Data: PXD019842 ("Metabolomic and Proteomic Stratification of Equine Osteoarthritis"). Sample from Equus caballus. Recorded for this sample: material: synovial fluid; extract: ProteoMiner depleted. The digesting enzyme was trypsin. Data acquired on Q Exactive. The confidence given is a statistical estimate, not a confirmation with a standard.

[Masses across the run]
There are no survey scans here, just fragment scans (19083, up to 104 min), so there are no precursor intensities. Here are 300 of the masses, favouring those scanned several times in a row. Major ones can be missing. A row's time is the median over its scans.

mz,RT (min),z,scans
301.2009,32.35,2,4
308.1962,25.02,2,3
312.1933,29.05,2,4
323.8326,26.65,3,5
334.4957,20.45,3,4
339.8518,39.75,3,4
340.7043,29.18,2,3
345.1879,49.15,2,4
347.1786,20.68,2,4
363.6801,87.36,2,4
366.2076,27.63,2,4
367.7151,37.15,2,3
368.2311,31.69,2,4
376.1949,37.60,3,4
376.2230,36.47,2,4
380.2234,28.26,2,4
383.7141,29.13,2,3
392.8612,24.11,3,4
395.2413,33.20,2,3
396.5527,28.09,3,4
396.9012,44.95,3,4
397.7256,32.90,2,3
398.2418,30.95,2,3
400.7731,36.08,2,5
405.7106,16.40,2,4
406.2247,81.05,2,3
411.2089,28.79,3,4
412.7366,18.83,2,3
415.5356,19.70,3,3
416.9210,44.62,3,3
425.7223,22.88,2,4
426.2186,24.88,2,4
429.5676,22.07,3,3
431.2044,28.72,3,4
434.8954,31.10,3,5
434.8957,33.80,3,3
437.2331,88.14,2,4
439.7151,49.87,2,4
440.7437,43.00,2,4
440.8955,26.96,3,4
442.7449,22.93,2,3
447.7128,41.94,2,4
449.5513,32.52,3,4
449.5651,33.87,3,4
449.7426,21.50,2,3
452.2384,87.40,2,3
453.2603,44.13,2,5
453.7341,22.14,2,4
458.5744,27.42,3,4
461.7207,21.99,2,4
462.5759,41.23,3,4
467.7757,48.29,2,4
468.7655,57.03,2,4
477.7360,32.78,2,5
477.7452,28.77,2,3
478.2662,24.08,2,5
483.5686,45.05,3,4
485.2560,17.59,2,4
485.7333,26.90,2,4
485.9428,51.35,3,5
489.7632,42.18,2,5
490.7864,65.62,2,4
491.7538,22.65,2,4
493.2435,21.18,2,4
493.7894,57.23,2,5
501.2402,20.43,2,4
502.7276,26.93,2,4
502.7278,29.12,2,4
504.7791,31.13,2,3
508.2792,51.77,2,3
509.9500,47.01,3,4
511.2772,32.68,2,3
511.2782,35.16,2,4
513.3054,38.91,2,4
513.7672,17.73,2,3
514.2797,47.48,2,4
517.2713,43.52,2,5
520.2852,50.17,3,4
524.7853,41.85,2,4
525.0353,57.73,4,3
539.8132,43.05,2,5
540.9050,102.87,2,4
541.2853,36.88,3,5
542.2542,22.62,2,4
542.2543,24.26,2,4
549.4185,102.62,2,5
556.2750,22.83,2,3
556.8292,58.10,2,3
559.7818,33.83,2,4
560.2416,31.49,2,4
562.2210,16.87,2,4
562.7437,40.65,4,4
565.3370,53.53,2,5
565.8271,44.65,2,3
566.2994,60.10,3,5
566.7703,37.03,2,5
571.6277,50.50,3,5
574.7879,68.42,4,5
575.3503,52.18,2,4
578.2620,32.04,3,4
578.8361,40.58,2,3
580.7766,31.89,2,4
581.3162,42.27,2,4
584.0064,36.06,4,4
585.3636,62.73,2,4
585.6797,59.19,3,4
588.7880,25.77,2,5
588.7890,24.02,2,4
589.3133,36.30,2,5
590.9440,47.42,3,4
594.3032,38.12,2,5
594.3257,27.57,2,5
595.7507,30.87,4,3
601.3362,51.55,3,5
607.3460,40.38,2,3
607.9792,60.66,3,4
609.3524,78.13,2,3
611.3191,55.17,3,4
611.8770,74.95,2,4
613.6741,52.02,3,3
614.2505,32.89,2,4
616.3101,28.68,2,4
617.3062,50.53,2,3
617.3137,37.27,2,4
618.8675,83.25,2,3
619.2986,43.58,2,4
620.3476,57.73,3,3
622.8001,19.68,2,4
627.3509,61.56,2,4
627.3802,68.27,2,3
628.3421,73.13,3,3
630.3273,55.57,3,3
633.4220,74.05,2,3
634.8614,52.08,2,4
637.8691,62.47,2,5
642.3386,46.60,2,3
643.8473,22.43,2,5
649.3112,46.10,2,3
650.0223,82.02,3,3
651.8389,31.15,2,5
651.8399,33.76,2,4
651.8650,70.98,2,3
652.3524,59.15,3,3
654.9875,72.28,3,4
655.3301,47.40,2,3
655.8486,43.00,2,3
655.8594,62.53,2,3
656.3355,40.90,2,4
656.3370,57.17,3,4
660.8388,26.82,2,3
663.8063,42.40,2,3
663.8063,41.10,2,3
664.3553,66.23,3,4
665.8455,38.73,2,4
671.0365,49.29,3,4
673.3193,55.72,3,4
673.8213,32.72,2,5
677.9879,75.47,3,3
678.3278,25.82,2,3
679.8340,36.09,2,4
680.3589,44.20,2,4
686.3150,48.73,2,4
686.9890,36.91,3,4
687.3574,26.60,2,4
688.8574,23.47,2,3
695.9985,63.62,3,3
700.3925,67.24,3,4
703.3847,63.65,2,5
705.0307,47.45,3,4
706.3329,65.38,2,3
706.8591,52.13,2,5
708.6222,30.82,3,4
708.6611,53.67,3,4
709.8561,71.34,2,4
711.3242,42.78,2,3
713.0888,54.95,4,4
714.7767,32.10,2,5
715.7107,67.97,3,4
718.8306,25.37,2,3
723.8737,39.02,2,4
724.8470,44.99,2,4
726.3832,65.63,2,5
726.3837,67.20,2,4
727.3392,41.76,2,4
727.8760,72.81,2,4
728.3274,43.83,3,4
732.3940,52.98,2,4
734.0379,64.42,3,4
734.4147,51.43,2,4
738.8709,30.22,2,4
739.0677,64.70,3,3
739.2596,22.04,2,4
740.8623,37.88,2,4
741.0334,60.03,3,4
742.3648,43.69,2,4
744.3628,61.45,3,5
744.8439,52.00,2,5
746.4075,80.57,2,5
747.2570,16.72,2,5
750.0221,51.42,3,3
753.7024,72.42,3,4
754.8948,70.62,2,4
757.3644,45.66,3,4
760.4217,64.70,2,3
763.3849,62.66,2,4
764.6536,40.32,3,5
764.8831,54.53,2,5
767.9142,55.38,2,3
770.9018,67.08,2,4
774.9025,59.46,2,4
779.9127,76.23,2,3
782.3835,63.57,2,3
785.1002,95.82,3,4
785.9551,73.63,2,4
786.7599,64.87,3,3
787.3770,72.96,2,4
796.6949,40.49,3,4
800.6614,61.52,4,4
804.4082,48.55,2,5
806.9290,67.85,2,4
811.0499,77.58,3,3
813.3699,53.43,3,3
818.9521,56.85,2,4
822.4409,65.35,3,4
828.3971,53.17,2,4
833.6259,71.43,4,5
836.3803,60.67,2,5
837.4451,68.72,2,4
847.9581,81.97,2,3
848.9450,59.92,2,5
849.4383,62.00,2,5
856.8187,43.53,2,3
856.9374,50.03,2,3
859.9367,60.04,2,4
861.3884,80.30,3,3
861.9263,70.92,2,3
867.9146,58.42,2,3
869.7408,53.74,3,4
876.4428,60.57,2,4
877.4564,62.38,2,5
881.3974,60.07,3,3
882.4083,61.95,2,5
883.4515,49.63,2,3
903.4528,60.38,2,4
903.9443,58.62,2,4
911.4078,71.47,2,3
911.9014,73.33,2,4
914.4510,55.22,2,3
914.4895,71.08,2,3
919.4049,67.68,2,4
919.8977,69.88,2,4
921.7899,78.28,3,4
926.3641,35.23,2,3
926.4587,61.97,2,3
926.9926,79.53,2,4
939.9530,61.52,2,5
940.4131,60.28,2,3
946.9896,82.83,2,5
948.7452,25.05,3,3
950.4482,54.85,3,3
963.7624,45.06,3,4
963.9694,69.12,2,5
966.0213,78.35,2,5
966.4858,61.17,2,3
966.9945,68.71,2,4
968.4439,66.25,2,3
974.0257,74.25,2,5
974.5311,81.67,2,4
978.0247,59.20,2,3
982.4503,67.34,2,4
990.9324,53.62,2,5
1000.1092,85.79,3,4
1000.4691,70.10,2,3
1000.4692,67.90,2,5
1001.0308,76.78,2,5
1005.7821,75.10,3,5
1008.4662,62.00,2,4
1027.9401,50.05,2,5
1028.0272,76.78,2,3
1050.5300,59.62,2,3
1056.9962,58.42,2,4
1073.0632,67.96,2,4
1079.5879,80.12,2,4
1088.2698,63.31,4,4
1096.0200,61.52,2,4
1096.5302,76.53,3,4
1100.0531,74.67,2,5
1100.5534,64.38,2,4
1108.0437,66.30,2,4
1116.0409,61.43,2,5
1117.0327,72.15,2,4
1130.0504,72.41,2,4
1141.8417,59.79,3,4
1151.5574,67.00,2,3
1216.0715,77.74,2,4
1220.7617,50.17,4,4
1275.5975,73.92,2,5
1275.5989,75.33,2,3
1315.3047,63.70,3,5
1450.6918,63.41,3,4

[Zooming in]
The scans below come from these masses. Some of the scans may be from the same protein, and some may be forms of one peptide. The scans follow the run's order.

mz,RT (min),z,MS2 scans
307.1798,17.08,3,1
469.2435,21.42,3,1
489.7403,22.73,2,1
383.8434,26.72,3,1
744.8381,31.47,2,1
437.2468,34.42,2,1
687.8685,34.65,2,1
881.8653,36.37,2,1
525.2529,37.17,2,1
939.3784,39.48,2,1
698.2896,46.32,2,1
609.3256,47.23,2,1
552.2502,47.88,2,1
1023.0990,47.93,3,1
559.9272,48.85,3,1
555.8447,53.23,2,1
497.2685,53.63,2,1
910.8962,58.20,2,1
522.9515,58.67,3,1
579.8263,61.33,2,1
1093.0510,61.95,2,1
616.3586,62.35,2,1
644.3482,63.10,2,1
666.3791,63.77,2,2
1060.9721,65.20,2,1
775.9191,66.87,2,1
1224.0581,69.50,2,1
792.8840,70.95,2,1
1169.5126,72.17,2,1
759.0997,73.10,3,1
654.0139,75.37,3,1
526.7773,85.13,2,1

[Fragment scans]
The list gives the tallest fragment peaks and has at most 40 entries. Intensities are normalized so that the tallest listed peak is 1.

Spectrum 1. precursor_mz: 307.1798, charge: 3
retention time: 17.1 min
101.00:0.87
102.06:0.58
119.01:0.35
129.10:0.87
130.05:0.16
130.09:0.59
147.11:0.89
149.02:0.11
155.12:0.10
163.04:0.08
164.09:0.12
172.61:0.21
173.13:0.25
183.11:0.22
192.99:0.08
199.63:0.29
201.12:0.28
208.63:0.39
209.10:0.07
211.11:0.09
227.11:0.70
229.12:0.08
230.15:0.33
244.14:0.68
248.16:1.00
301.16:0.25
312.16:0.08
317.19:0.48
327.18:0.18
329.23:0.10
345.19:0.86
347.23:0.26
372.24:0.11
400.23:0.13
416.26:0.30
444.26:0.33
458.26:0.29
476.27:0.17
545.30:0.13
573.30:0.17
Sequence: SRTVEVTK - 99%
Protein: Aldo-keto reductase family 1 member C23-like protein (PGFS, Q6W8P9)
Fragment matches: 102.06 is E immonium, 129.10 is y1-H2O, 130.09 is y1-NH3, 147.11 is y1, 164.09 is b3-H2O 2+, 173.13 is internal TV-CO, 183.11 is internal TV-H2O, 201.12 is internal TV, 211.11 is internal VE-H2O, 227.11 is b2-NH3, 229.12 is internal VE, 230.15 is y2-H2O, 244.14 is b2, 248.16 is y2, 317.19 is a3, 327.18 is b3-H2O, 345.19 is b3, 347.23 is y3, 416.26 is a4, 444.26 is b4, 458.26 is y4-H2O, 476.27 is y4, 545.30 is a5, 573.30 is b5

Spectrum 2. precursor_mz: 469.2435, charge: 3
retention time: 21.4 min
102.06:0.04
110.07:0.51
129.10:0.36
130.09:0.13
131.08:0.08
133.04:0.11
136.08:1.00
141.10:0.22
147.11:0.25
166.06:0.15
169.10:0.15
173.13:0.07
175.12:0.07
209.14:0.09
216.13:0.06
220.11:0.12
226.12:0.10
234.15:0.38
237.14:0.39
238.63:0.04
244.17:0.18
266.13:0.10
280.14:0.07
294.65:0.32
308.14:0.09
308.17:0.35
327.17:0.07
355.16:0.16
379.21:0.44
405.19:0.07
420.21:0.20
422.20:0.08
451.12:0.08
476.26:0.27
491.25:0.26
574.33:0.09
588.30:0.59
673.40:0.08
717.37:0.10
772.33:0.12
Sequence: VHAAPPSGTPAGESK - 99%
Protein: 14 kDa phosphohistidine phosphatase (MAMDC4, A0A3Q2I7A4)
Fragment matches: 102.06 is E immonium, 110.07 is H immonium, 129.10 is y1-H2O, 130.09 is y1-NH3, 141.10 is internal AP-CO, 147.11 is y1, 169.10 is internal AP, 209.14 is a2, 216.13 is y2-H2O, 226.12 is internal PAG, 234.15 is y2, 237.14 is b2, 238.63 is b5 2+, 280.14 is internal HAA, 294.65 is y6 2+, 308.17 is b3, 327.17 is internal GTPA, 355.16 is internal PAGE, 379.21 is b4, 420.21 is y4, 476.26 is b5, 491.25 is y5, 588.30 is y6, 717.37 is b8

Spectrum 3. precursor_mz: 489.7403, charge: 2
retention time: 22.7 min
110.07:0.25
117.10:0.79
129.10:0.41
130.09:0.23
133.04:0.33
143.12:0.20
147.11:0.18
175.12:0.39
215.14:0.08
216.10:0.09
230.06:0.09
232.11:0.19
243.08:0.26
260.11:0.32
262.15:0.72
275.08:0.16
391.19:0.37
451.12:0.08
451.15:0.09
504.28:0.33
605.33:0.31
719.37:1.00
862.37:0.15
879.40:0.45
Sequence: VC[Carbamidomethyl]NTLESR - 99%
Protein: V-type proton ATPase subunit e 1-like protein (ATP6V1E1, L7MRY3)
Fragment matches: 133.04 is C(cam) immonium, 175.12 is y1, 215.14 is internal TL, 216.10 is internal NT, 232.11 is a2, 260.11 is b2, 262.15 is y2, 275.08 is internal C[Carbamidomethyl]N, 391.19 is y3, 504.28 is y4, 605.33 is y5, 719.37 is y6, 862.37 is y7-NH3, 879.40 is y7

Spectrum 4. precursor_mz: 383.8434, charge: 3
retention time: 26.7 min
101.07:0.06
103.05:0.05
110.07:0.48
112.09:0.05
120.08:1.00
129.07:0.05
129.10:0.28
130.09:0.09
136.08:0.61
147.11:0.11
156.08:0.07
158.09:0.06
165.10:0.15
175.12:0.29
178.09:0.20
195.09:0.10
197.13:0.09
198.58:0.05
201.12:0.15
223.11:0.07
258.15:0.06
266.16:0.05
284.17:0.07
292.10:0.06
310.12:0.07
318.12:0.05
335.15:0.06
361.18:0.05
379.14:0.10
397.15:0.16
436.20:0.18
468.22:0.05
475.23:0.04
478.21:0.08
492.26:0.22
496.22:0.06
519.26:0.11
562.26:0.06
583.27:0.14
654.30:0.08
Sequence: HGDSVAFTC[Carbamidomethyl]R - 99%
Protein: a variant or close relative of Complement factor H (CFH, F7E3H8)
Fragment matches: 110.07 is H immonium, 112.09 is R-NH3 immonium, 120.08 is F immonium, 158.09 is y1-NH3, 175.12 is y1, 195.09 is b2, 258.15 is internal SVA, 292.10 is b3-H2O, 310.12 is b3, 318.12 is y2-NH3, 335.15 is y2, 379.14 is b4-H2O, 397.15 is b4, 436.20 is y3, 468.22 is a5, 478.21 is b5-H2O, 496.22 is b5, 583.27 is y4, 654.30 is y5

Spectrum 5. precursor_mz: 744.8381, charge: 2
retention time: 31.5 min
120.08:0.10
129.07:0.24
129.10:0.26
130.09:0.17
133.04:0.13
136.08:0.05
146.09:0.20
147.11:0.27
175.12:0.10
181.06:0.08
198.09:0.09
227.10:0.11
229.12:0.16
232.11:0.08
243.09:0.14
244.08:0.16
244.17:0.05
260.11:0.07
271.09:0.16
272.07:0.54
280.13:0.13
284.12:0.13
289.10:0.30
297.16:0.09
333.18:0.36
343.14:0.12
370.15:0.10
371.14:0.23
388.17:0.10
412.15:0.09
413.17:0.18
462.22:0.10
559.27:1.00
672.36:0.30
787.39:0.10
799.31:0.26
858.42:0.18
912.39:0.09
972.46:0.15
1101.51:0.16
Sequence: QC[Carbamidomethyl]VENADLPEGEK - 99%
Protein: 26S proteasome non-ATPase regulatory subunit 1 (PSMD1, A0A9L0RJ47)
Fragment matches: 129.10 is y1-H2O, 130.09 is y1-NH3, 133.04 is C(cam) immonium, 147.11 is y1, 227.10 is internal PE, 229.12 is internal VE, 232.11 is internal C[Carbamidomethyl]V-CO, 260.11 is internal C[Carbamidomethyl]V, 271.09 is b2-H2O, 272.07 is b2-NH3, 284.12 is internal PEG, 289.10 is b2, 333.18 is y3, 370.15 is b3-H2O, 371.14 is b3-NH3, 388.17 is b3, 413.17 is internal PEGE, 462.22 is y4, 559.27 is y5, 672.36 is y6, 787.39 is y7, 799.31 is b7-H2O, 858.42 is y8, 912.39 is b8-H2O, 972.46 is y9, 1101.51 is y10

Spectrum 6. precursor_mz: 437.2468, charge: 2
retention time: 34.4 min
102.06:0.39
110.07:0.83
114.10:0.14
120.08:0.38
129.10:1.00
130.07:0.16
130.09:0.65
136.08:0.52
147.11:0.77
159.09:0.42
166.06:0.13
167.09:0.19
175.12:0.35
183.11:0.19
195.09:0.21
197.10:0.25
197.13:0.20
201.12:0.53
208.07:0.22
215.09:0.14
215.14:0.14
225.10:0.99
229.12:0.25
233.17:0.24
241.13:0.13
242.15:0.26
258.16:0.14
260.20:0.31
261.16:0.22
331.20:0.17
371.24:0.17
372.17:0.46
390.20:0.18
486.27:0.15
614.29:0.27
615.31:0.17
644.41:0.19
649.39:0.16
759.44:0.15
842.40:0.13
Sequence: SHFIELK - 90%
Protein: Apolipoprotein A-II (APOA2, P83704)
Fragment matches: 102.06 is E immonium, 110.07 is H immonium, 120.08 is F immonium, 129.10 is y1-H2O, 130.09 is y1-NH3, 147.11 is y1, 197.10 is a2, 225.10 is b2, 233.17 is internal FI-CO, 260.20 is y2, 261.16 is internal FI, 372.17 is b3, 390.20 is internal FIE, 614.29 is b5, 649.39 is y5

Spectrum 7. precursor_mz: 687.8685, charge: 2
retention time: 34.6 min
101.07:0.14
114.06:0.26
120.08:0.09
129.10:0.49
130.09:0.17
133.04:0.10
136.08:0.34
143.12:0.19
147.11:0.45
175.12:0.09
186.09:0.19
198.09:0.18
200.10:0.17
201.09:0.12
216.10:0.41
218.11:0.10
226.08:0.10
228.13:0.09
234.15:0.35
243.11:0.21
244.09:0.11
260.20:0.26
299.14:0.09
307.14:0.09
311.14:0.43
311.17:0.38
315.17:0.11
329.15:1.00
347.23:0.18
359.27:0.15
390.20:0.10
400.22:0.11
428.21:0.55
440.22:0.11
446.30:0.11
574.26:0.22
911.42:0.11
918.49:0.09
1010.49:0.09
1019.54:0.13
Sequence: QGGITSDQAAVISK - 99%
Protein: COMM domain-containing protein 1 (COMMD1, A0A9L0RBV5)
Fragment matches: 101.07 is a1, 129.10 is y1-H2O, 130.09 is y1-NH3, 147.11 is y1, 186.09 is b2, 226.08 is b3-NH3, 228.13 is internal GGI, 234.15 is y2, 243.11 is b3, 347.23 is y3, 440.22 is b5-NH3, 446.30 is y4, 911.42 is b10-H2O, 918.49 is y9, 1010.49 is b11-H2O, 1019.54 is y10

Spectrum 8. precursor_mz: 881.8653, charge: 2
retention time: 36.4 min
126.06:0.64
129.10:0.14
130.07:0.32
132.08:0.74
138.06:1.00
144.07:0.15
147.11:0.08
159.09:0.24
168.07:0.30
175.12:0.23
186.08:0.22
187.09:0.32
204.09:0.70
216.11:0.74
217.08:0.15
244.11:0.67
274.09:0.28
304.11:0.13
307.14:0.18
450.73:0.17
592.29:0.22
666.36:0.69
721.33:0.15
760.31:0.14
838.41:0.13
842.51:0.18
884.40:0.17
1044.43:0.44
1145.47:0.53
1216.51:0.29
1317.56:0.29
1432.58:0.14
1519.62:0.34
Sequence: GWSDTATC[Carbamidomethyl]YEREC[Carbamidomethyl]K - 99%
Protein: Complement factor H (CFH, F7E3H8)
Fragment matches: 129.10 is y1-H2O, 147.11 is y1, 159.09 is W immonium, 216.11 is a2, 217.08 is internal DT, 244.11 is b2, 304.11 is internal SDT, 307.14 is y2, 592.29 is y4, 721.33 is y5, 760.31 is y12 2+, 884.40 is y6, 1044.43 is y7, 1145.47 is y8, 1216.51 is y9, 1317.56 is y10, 1432.58 is y11, 1519.62 is y12

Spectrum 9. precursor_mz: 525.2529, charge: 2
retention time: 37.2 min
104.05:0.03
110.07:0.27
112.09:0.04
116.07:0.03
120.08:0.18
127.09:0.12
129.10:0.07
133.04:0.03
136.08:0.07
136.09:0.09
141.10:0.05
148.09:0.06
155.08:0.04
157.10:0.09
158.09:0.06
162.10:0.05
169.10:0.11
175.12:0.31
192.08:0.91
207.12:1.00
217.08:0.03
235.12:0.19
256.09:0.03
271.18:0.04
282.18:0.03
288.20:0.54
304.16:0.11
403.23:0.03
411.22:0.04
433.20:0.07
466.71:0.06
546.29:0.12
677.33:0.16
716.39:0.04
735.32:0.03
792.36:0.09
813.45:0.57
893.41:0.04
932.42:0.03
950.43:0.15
Sequence: VGTDMLEER - 99%
Protein: Eukaryotic translation elongation factor 1 beta 2 (EEF1B2, F6X756)
Fragment matches: 104.05 is M immonium, 112.09 is R-NH3 immonium, 129.10 is a2, 157.10 is b2, 158.09 is y1-NH3, 175.12 is y1, 304.16 is y2, 433.20 is y3, 466.71 is y8-H2O 2+, 546.29 is y4, 677.33 is y5, 792.36 is y6, 893.41 is y7, 932.42 is y8-H2O, 950.43 is y8

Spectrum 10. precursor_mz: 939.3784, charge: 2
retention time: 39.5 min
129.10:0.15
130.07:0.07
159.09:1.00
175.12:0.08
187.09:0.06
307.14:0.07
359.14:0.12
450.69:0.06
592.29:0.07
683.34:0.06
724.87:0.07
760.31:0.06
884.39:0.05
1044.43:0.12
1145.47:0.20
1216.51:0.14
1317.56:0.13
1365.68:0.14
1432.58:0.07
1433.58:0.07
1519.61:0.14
Relative to scan 8, the neutral mass is about 115.03 Da heavier. The peaks in common include scan 8's y6, y7, y8, y9, y10, y11, y12 and y12 2+. Shifted by that mass: that scan's b2 to 359.14 (b3 here).
Sequence: DGWSDTATC[Carbamidomethyl]YEREC[Carbamidomethyl]K - 99%
Protein: Complement factor H (CFH, F7E3H8)
Fragment matches: 129.10 is y1-H2O, 159.09 is W immonium, 307.14 is y2, 359.14 is b3, 592.29 is y4, 760.31 is y12 2+, 884.39 is y6, 1044.43 is y7, 1145.47 is y8, 1216.51 is y9, 1317.56 is y10, 1432.58 is y11, 1433.58 is y11 isotope, 1519.61 is y12

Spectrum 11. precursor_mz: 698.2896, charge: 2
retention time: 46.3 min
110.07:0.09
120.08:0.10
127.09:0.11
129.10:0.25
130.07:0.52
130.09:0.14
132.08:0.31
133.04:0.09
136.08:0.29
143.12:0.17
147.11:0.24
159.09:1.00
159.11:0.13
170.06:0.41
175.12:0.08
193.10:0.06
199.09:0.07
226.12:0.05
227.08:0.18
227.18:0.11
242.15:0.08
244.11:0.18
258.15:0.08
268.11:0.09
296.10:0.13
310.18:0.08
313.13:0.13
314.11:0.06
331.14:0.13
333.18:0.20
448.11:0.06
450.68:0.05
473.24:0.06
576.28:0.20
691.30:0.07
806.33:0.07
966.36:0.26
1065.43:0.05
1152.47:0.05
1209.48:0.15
Sequence: WGSVC[Carbamidomethyl]DDGWGEK - 99%
Protein: CD5 molecule like (CD5L, A0A9L0TP99)
Fragment matches: 129.10 is y1-H2O, 130.09 is y1-NH3, 133.04 is C(cam) immonium, 147.11 is y1, 159.09 is W immonium, 244.11 is b2, 258.15 is y2-H2O, 313.13 is b3-H2O, 331.14 is b3, 333.18 is y3, 448.11 is internal C[Carbamidomethyl]DDG, 576.28 is y5, 691.30 is y6, 806.33 is y7, 966.36 is y8, 1065.43 is y9, 1152.47 is y10, 1209.48 is y11

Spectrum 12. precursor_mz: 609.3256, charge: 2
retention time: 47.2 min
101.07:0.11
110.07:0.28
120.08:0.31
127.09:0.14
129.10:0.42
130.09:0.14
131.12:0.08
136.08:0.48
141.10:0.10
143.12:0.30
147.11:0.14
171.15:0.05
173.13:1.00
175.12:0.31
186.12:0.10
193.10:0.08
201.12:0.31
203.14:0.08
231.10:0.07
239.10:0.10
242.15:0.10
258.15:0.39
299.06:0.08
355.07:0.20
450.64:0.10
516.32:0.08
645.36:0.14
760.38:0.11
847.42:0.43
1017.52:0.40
Sequence: SLGLSDEEIVR - 99%
Protein: Leucine--tRNA ligase, cytoplasmic (LARS1, A0A9L0TVJ4)
Fragment matches: 173.13 is a2, 175.12 is y1, 201.12 is b2, 258.15 is b3, 516.32 is y4, 645.36 is y5, 760.38 is y6, 847.42 is y7, 1017.52 is y9

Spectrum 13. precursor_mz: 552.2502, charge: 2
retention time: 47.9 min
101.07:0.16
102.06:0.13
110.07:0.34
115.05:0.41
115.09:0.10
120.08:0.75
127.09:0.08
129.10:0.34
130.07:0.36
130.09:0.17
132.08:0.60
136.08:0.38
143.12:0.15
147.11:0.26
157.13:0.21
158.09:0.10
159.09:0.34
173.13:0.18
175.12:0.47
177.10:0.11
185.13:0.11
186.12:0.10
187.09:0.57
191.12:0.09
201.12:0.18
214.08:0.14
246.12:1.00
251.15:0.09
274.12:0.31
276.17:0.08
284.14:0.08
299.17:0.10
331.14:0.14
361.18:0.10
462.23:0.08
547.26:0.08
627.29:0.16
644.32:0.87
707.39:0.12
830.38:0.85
Sequence: SWGEPWGER - 99%
Protein: Cathepsin Z (CTSZ, A0A3Q2GZB6)
Fragment matches: 102.06 is E immonium, 158.09 is y1-NH3, 159.09 is W immonium, 175.12 is y1, 246.12 is a2, 274.12 is b2, 284.14 is internal PW, 331.14 is b3, 361.18 is y3, 547.26 is y4, 627.29 is y5-NH3, 644.32 is y5, 830.38 is y7

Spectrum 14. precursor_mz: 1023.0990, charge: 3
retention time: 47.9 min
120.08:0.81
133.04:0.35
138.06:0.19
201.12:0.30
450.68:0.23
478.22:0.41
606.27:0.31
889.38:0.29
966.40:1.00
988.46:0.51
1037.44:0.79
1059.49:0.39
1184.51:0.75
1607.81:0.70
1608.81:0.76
Sequence: LSESGFHMVAC[Carbamidomethyl]SSTGTC[Carbamidomethyl]AFAGSTDQSEDK - 90%
Protein: Potassium channel tetramerization domain containing 12 (KCTD12, A0A5F5PZS2)
Fragment matches: 120.08 is F immonium, 133.04 is C(cam) immonium, 201.12 is b2, 478.22 is y4, 606.27 is y5, 889.38 is b8, 966.40 is y9, 988.46 is b9, 1037.44 is y10, 1059.49 is b10, 1184.51 is y11

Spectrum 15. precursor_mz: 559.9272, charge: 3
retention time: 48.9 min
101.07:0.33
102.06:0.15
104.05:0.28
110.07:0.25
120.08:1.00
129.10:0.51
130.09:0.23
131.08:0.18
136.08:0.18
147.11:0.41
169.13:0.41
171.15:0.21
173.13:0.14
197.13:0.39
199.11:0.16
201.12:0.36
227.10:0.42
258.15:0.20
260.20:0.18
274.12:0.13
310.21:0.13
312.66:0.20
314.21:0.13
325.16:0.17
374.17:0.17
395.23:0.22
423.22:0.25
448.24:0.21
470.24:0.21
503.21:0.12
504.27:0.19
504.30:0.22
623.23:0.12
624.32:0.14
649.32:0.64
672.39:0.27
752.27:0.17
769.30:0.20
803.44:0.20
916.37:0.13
Sequence: QVHC[Carbamidomethyl]DEFIPEFEK - 90%
Protein: Tubulin tyrosine ligase like 12 (TTLL12, F6WRP1)
Fragment matches: 101.07 is a1, 102.06 is E immonium, 110.07 is H immonium, 120.08 is F immonium, 129.10 is y1-H2O, 130.09 is y1-NH3, 147.11 is y1, 199.11 is internal PE-CO, 227.10 is internal PE, 258.15 is y2-H2O, 325.16 is y5 2+, 374.17 is internal PEF, 423.22 is y3, 503.21 is internal PEFE, 623.23 is b5-NH3, 649.32 is y5, 752.27 is b6-NH3, 769.30 is b6, 916.37 is b7

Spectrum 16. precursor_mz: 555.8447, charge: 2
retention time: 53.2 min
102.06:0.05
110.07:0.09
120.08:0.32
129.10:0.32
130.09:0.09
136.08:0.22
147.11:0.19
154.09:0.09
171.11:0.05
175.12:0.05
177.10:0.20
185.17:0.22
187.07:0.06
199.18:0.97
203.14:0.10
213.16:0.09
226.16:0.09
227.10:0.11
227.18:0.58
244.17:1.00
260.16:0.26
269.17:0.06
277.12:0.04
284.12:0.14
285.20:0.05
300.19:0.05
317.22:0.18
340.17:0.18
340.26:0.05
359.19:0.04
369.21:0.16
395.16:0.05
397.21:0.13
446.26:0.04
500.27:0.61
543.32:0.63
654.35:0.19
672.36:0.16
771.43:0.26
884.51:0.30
Sequence: LLLVEPEGIK - 99%
Protein: Alpha-2-macroglobulin (A2M, F6QAD8)
Fragment matches: 102.06 is E immonium, 129.10 is y1-H2O, 130.09 is y1-NH3, 147.11 is y1, 171.11 is internal GI, 185.17 is internal LV-CO, 187.07 is internal EG, 199.18 is a2, 213.16 is internal LV, 227.10 is internal EP, 227.18 is b2, 284.12 is internal PEG, 300.19 is y3-NH3, 317.22 is y3, 340.26 is b3, 397.21 is internal PEGI, 446.26 is y4, 543.32 is y5, 654.35 is y6-H2O, 672.36 is y6, 771.43 is y7, 884.51 is y8

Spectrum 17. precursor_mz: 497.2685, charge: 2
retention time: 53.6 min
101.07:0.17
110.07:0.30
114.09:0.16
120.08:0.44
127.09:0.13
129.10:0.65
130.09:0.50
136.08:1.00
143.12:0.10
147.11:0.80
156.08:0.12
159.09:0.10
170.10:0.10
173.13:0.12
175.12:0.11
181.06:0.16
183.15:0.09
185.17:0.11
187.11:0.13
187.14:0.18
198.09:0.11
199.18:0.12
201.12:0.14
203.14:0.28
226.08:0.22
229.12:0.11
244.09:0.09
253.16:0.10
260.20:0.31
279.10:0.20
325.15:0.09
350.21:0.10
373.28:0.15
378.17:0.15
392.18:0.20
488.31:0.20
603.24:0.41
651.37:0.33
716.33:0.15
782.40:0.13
Sequence: QDVYDLLK - 95%
Protein: 26S proteasome non-ATPase regulatory subunit 1 (PSMD1, A0A9L0RJ47)
Fragment matches: 101.07 is a1, 129.10 is y1-H2O, 130.09 is y1-NH3, 136.08 is Y immonium, 147.11 is y1, 201.12 is internal DL-CO, 226.08 is b2-H2O, 229.12 is internal DL, 244.09 is b2, 260.20 is y2, 279.10 is internal YD, 325.15 is b3-H2O, 373.28 is y3, 378.17 is internal DVY, 392.18 is internal YDL, 488.31 is y4, 603.24 is b5-H2O, 651.37 is y5, 716.33 is b6-H2O

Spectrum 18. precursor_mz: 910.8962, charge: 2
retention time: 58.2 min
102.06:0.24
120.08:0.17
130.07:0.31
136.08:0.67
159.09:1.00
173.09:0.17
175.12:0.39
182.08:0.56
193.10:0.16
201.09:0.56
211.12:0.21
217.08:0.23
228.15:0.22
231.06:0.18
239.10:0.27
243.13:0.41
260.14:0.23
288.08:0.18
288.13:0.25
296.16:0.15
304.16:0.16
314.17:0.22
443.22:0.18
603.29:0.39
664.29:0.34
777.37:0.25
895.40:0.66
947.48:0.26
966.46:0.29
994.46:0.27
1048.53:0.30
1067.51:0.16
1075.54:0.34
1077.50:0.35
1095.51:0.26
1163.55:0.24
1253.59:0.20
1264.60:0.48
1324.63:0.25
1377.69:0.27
Sequence: ARYPDYEVTWADDGY - 99%
Protein: 14 kDa phosphohistidine phosphatase (MAMDC4, A0A3Q2I7A4)
Fragment matches: 102.06 is E immonium, 136.08 is Y immonium, 159.09 is W immonium, 182.08 is y1, 211.12 is b2-NH3, 228.15 is b2, 239.10 is y2, 288.08 is internal DDG, 603.29 is b5, 895.40 is b7, 994.46 is b8, 1077.50 is b9-H2O, 1095.51 is b9

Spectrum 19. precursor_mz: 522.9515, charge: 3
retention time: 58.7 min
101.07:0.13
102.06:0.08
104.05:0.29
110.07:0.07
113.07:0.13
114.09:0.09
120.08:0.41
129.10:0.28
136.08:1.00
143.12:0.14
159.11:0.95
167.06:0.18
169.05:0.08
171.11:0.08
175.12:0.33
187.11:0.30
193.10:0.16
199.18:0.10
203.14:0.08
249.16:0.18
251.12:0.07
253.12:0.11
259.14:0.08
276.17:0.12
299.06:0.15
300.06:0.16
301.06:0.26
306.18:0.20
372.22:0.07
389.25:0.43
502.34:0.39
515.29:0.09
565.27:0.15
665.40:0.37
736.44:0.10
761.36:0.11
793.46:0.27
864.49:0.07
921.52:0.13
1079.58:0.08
Sequence: SVIGMGTGAGAYILTR - 99%
Protein: N-myc downstream regulated 1 (NDRG1, A0A9L0S6M1)
Fragment matches: 104.05 is M immonium, 136.08 is Y immonium, 143.12 is internal IG-CO, 159.11 is a2, 171.11 is internal IG, 175.12 is y1, 187.11 is b2, 259.14 is y2-NH3, 276.17 is y2, 372.22 is y3-NH3, 389.25 is y3, 502.34 is y4, 665.40 is y5, 736.44 is y6, 793.46 is y7, 864.49 is y8, 921.52 is y9, 1079.58 is y11

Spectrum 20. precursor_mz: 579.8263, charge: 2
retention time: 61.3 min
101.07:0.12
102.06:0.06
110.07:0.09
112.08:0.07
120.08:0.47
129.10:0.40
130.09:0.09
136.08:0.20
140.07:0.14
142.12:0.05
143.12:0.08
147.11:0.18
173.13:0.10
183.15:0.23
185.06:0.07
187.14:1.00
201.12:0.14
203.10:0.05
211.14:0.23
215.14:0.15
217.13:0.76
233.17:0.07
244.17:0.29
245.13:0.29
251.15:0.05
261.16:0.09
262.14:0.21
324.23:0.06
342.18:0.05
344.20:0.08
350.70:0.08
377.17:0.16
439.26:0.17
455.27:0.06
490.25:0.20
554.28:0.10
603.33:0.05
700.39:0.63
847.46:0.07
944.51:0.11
Sequence: TLPFPIIDDK - 99%
Protein: Peroxiredoxin-6 (PRDX6, F7AXI9)
Fragment matches: 120.08 is F immonium, 129.10 is y1-H2O, 130.09 is y1-NH3, 147.11 is y1, 183.15 is internal LP-CO, 187.14 is a2, 211.14 is internal LP, 215.14 is b2, 217.13 is internal PF-CO, 245.13 is internal PF, 262.14 is y2, 324.23 is internal PII, 342.18 is y6-NH3 2+, 350.70 is y6 2+, 377.17 is y3, 439.26 is internal PIID, 455.27 is internal LPFP, 490.25 is y4, 554.28 is internal PIIDD, 603.33 is y5, 700.39 is y6, 847.46 is y7, 944.51 is y8

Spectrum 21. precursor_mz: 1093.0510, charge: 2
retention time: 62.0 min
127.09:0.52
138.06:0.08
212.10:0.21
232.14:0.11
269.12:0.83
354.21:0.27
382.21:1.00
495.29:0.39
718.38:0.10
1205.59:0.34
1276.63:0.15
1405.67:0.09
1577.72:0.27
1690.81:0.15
Sequence: [Carbamidomethyl]-PGGLLLGDEAPNFEANTTVGR - 75%
Protein: Peroxiredoxin-6 (PRDX6, F7AXI9), if the peptide is right
Fragment matches: 127.09 is a1, 212.10 is b2, 232.14 is y2, 269.12 is b3, 354.21 is a4, 382.21 is b4, 495.29 is b5, 718.38 is y7, 1205.59 is y11, 1276.63 is y12, 1405.67 is y13, 1577.72 is y15, 1690.81 is y16

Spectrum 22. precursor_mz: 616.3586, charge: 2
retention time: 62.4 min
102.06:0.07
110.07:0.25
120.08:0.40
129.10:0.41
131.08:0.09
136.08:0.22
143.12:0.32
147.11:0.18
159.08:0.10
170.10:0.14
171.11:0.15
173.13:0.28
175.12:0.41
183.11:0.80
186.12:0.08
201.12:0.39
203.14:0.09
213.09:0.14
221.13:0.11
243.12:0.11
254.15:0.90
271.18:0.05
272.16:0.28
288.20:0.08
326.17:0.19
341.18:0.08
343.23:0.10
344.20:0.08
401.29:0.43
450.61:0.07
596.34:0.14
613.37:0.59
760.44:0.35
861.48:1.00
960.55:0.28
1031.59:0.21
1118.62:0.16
Sequence: LSAVTFPDIIR - 99%
Protein: Signal transducer and activator of transcription (STAT1, A0A9L0RQS9)
Fragment matches: 120.08 is F immonium, 131.08 is internal SA-CO, 143.12 is internal AV-CO, 159.08 is internal SA, 171.11 is internal AV, 173.13 is a2, 175.12 is y1, 183.11 is b2-H2O, 201.12 is b2, 213.09 is internal PD, 254.15 is b3-H2O, 271.18 is y2-NH3, 272.16 is b3, 288.20 is y2, 326.17 is internal PDI, 401.29 is y3, 596.34 is y5-NH3, 613.37 is y5, 760.44 is y6, 861.48 is y7, 960.55 is y8, 1031.59 is y9, 1118.62 is y10

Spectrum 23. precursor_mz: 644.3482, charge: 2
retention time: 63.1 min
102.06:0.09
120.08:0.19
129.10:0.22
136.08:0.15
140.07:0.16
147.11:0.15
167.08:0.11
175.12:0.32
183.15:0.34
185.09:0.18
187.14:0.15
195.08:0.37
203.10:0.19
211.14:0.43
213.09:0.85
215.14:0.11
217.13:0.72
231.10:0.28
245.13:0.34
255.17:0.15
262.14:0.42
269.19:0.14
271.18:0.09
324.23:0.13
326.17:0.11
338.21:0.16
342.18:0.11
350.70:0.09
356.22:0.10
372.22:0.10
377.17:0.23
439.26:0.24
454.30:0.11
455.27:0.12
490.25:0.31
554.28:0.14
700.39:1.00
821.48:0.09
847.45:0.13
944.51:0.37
Compared with scan 20, the neutral mass is about 129.04 Da heavier. Shared peaks include that scan's y1, y2, y3, y4, y6, y6 2+, y7 and y8.
Sequence: ETLPFPIIDDK - 99%
Protein: Peroxiredoxin-6 (PRDX6, F7AXI9)
Fragment matches: 102.06 is a1, 120.08 is F immonium, 129.10 is y1-H2O, 147.11 is y1, 183.15 is internal LP-CO, 187.14 is internal TL-CO, 203.10 is a2, 211.14 is internal LP, 213.09 is b2-H2O, 215.14 is internal TL, 217.13 is internal PF-CO, 231.10 is b2, 245.13 is internal PF, 262.14 is y2, 324.23 is internal PII, 326.17 is b3-H2O, 342.18 is y6-NH3 2+, 350.70 is y6 2+, 377.17 is y3, 439.26 is internal PIID, 455.27 is internal LPFP, 490.25 is y4, 554.28 is internal PIIDD, 700.39 is y6, 847.45 is y7, 944.51 is y8

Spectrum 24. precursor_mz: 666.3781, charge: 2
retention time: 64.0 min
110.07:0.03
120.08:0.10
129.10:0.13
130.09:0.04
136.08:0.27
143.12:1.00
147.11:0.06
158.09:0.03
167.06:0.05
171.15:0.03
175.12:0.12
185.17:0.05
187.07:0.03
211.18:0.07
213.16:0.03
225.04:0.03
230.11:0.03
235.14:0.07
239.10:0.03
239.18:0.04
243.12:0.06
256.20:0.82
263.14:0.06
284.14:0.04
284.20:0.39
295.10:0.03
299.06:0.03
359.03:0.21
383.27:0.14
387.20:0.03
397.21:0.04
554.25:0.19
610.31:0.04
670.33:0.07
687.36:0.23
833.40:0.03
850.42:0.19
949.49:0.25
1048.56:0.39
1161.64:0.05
Sequence: no peptide assigned

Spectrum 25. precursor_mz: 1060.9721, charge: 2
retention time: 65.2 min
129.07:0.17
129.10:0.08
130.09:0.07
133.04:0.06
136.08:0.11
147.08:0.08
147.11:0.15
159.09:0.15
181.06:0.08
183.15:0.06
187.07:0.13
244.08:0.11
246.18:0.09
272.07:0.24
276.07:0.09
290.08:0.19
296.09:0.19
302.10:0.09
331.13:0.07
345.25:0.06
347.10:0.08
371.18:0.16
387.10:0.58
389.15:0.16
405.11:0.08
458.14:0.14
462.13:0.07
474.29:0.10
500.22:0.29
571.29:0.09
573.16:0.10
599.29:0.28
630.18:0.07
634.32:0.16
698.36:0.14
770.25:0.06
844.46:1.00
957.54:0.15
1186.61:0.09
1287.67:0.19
Sequence: EC[Carbamidomethyl]DADGWTNDIPLC[Carbamidomethyl]EVVK - 99%
Protein: Complement factor H (CFH, F7E3H8)
Fragment matches: 129.10 is y1-H2O, 130.09 is y1-NH3, 133.04 is C(cam) immonium, 147.11 is y1, 159.09 is W immonium, 187.07 is internal DA, 246.18 is y2, 272.07 is b2-H2O, 276.07 is internal C[Carbamidomethyl]D, 290.08 is b2, 302.10 is internal DAD, 331.13 is internal TND, 345.25 is y3, 347.10 is internal C[Carbamidomethyl]DA, 371.18 is internal PLC[Carbamidomethyl], 387.10 is b3-H2O, 389.15 is internal C[Carbamidomethyl]EV, 405.11 is b3, 458.14 is b4-H2O, 462.13 is internal C[Carbamidomethyl]DAD, 474.29 is y4, 500.22 is internal PLC[Carbamidomethyl]E, 573.16 is b5-H2O, 599.29 is internal PLC[Carbamidomethyl]EV, 630.18 is b6-H2O, 634.32 is y5, 698.36 is internal PLC[Carbamidomethyl]EVV, 844.46 is y7, 957.54 is y8, 1186.61 is y10, 1287.67 is y11

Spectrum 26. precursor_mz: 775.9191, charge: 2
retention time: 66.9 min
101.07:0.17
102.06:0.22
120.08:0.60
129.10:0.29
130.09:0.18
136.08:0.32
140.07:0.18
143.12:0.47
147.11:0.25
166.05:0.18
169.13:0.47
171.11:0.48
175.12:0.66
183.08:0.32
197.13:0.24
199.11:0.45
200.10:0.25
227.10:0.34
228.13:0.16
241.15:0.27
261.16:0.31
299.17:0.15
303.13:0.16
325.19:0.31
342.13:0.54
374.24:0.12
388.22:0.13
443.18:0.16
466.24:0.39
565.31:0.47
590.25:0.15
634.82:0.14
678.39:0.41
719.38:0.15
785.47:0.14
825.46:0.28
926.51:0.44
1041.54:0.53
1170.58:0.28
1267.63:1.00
Sequence: GLLPEDTFIVGYAR - 99%
Protein: Glucose-6-phosphate 1-dehydrogenase (G6PD, F7DMG5)
Fragment matches: 102.06 is E immonium, 120.08 is F immonium, 136.08 is Y immonium, 143.12 is a2, 171.11 is b2, 175.12 is y1, 199.11 is internal PE-CO, 227.10 is internal PE, 342.13 is internal PED, 443.18 is internal PEDT, 466.24 is y4, 565.31 is y5, 590.25 is internal PEDTF, 678.39 is y6, 825.46 is y7, 926.51 is y8, 1041.54 is y9, 1170.58 is y10, 1267.63 is y11

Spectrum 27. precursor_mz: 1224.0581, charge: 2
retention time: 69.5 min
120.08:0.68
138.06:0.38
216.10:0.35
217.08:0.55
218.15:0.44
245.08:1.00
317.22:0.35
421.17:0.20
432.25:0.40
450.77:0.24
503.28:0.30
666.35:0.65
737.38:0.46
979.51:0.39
Sequence: DEFTNTC[Carbamidomethyl]AADTEIELAYADVAK - 90%
Protein: Chloride intracellular channel protein (CLIC5, A0A3Q2I8W6)
Fragment matches: 120.08 is F immonium, 216.10 is internal TN, 217.08 is a2, 218.15 is y2, 245.08 is b2, 317.22 is y3, 421.17 is internal AYAD, 432.25 is y4, 503.28 is y5, 666.35 is y6, 737.38 is y7, 979.51 is y9

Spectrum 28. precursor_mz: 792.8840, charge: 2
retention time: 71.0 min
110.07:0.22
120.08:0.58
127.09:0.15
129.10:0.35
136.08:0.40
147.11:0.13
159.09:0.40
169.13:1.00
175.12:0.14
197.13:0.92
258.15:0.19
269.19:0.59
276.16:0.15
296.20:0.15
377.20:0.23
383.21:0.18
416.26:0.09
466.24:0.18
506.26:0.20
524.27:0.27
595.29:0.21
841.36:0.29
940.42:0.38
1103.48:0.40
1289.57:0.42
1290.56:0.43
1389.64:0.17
Sequence: VPVWYVMDEFGSR - 99%
Protein: Tubulin tyrosine ligase like 12 (TTLL12, F6WRP1)
Fragment matches: 120.08 is F immonium, 136.08 is Y immonium, 159.09 is W immonium, 169.13 is a2, 175.12 is y1, 197.13 is b2, 296.20 is b3, 383.21 is internal PVW, 466.24 is y4, 595.29 is y5, 841.36 is y7, 940.42 is y8, 1103.48 is y9, 1289.57 is y10, 1290.56 is y10 isotope

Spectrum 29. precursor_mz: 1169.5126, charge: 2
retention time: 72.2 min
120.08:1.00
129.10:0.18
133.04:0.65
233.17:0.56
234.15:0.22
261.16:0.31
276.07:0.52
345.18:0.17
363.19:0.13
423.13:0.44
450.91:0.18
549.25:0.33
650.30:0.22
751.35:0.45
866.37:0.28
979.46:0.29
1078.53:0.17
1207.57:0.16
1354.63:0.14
Sequence: LFC[Carbamidomethyl]DFGDEFEVLDTTGEESK - 99%
Protein: Ubiquitin-like modifier-activating enzyme 6 (UBA6, F6SA09)
Fragment matches: 120.08 is F immonium, 129.10 is y1-H2O, 133.04 is C(cam) immonium, 233.17 is a2, 234.15 is y2, 261.16 is b2, 276.07 is internal C[Carbamidomethyl]D, 345.18 is y3-H2O, 363.19 is y3, 423.13 is internal FC[Carbamidomethyl]D, 549.25 is y5, 650.30 is y6, 751.35 is y7, 866.37 is y8, 979.46 is y9, 1078.53 is y10, 1207.57 is y11, 1354.63 is y12

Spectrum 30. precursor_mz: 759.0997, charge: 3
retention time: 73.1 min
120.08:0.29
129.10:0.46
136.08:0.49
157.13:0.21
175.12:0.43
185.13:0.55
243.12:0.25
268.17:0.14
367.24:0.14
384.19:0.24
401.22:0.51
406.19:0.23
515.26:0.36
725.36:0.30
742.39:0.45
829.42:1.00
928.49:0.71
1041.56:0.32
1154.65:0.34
Sequence: IALPGLAGAGNSVLLVSNLNPER - 90%
Protein: Polypyrimidine tract-binding protein 1 (PTBP1, A0A5F5PM08)
Fragment matches: 157.13 is a2, 175.12 is y1, 185.13 is b2, 268.17 is internal LPG, 384.19 is y3-NH3, 401.22 is y3, 515.26 is y4, 725.36 is y6-NH3, 742.39 is y6, 829.42 is y7, 928.49 is y8, 1041.56 is y9, 1154.65 is y10

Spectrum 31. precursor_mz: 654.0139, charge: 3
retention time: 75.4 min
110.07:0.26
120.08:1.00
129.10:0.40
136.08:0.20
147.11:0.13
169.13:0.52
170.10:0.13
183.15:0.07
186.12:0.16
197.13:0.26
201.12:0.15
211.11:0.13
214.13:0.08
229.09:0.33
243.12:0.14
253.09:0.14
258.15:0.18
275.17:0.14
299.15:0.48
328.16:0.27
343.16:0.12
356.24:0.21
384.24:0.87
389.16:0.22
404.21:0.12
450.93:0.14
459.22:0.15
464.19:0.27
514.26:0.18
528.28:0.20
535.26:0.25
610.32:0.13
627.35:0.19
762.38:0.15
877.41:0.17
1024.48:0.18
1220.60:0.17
Sequence: ISVNNVLPVFDNLMEQK - 99%
Protein: Cathepsin D (CTSD, A0A3Q2KW49)
Fragment matches: 120.08 is F immonium, 129.10 is y1-H2O, 147.11 is y1, 201.12 is b2, 258.15 is y2-NH3, 275.17 is y2, 328.16 is internal VNN, 343.16 is internal DNL, 404.21 is y3, 459.22 is internal PVFD, 528.28 is b5, 535.26 is y4, 610.32 is b6-NH3, 627.35 is b6, 762.38 is y6, 877.41 is y7, 1024.48 is y8, 1220.60 is y10

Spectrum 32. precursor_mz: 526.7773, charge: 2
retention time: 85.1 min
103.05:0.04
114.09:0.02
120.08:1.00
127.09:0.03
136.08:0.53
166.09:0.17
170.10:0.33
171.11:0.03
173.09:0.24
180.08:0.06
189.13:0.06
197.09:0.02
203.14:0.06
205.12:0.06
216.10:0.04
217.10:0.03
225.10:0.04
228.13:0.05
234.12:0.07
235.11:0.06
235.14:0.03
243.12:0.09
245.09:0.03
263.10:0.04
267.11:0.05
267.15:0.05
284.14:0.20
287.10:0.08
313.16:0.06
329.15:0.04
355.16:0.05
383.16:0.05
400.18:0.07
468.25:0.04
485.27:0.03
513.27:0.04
Sequence: IGNDLLNFF - 85%
Protein: Apolipoprotein A-II (APOA2, P83704)
Fragment matches: 120.08 is F immonium, 166.09 is y1, 171.11 is b2, 287.10 is internal GND, 313.16 is y2, 383.16 is b4-NH3, 400.18 is b4, 485.27 is a5, 513.27 is b5

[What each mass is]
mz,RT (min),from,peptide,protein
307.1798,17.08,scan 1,SRTVEVTK,PGFS
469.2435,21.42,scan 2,VHAAPPSGTPAGESK,MAMDC4
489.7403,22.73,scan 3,VC[Carbamidomethyl]NTLESR,ATP6V1E1
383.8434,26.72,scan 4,HGDSVAFTC[Carbamidomethyl]R,a variant or close relative of CFH
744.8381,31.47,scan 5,QC[Carbamidomethyl]VENADLPEGEK,PSMD1
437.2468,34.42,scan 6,SHFIELK,APOA2
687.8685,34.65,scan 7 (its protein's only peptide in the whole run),QGGITSDQAAVISK,COMMD1 (rests on one peptide)
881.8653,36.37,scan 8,GWSDTATC[Carbamidomethyl]YEREC[Carbamidomethyl]K,CFH
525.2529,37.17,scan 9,VGTDMLEER,EEF1B2
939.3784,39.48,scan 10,DGWSDTATC[Carbamidomethyl]YEREC[Carbamidomethyl]K,CFH
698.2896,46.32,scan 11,WGSVC[Carbamidomethyl]DDGWGEK,CD5L
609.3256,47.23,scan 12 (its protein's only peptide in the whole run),SLGLSDEEIVR,LARS1 (rests on one peptide)
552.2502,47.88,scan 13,SWGEPWGER,CTSZ
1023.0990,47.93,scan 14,LSESGFHMVAC[Carbamidomethyl]SSTGTC[Carbamidomethyl]AFAGSTDQSEDK,KCTD12
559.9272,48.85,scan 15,QVHC[Carbamidomethyl]DEFIPEFEK,TTLL12
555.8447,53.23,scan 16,LLLVEPEGIK,A2M
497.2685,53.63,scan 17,QDVYDLLK,PSMD1
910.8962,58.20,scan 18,ARYPDYEVTWADDGY,MAMDC4
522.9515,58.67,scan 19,SVIGMGTGAGAYILTR,NDRG1
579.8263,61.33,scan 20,TLPFPIIDDK,PRDX6
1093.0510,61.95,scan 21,[Carbamidomethyl]-PGGLLLGDEAPNFEANTTVGR (uncertain),"PRDX6, if the peptide is right"
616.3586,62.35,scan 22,LSAVTFPDIIR,STAT1
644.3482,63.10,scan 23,ETLPFPIIDDK,PRDX6
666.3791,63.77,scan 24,unlabelled,-
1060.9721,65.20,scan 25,EC[Carbamidomethyl]DADGWTNDIPLC[Carbamidomethyl]EVVK,CFH
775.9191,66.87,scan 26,GLLPEDTFIVGYAR,G6PD
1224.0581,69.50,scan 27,DEFTNTC[Carbamidomethyl]AADTEIELAYADVAK,CLIC5
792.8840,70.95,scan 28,VPVWYVMDEFGSR,TTLL12
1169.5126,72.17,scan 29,LFC[Carbamidomethyl]DFGDEFEVLDTTGEESK,UBA6
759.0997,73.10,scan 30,IALPGLAGAGNSVLLVSNLNPER,PTBP1
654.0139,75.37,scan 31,ISVNNVLPVFDNLMEQK,CTSD
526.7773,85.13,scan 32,IGNDLLNFF,APOA2

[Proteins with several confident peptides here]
- Scans 2 and 18: 2 peptides of 14 kDa phosphohistidine phosphatase (MAMDC4, A0A3Q2I7A4). These scans cover residues 27-41 and 111-125 of its 125 residues.
- Scans 4, 8, 10 and 25: 4 peptides of Complement factor H (CFH, F7E3H8) or of its close relatives.
- Scans 5 and 17: 2 peptides of 26S proteasome non-ATPase regulatory subunit 1 (PSMD1, A0A9L0RJ47). These scans cover residues 144-156 and 524-531 of its 986 residues.
- Scans 6 and 32: 2 peptides of Apolipoprotein A-II (APOA2, P83704). These scans cover residues 56-71 of its 76 residues.
- Scans 15 and 28: 2 peptides of Tubulin tyrosine ligase like 12 (TTLL12, F6WRP1). These scans cover residues 202-214 and 539-551 of its 658 residues.
- Scans 20 and 23: 2 peptides of Peroxiredoxin-6 (PRDX6, F7AXI9). These scans cover residues 105-115 of its 233 residues. Scan 21 may belong here too.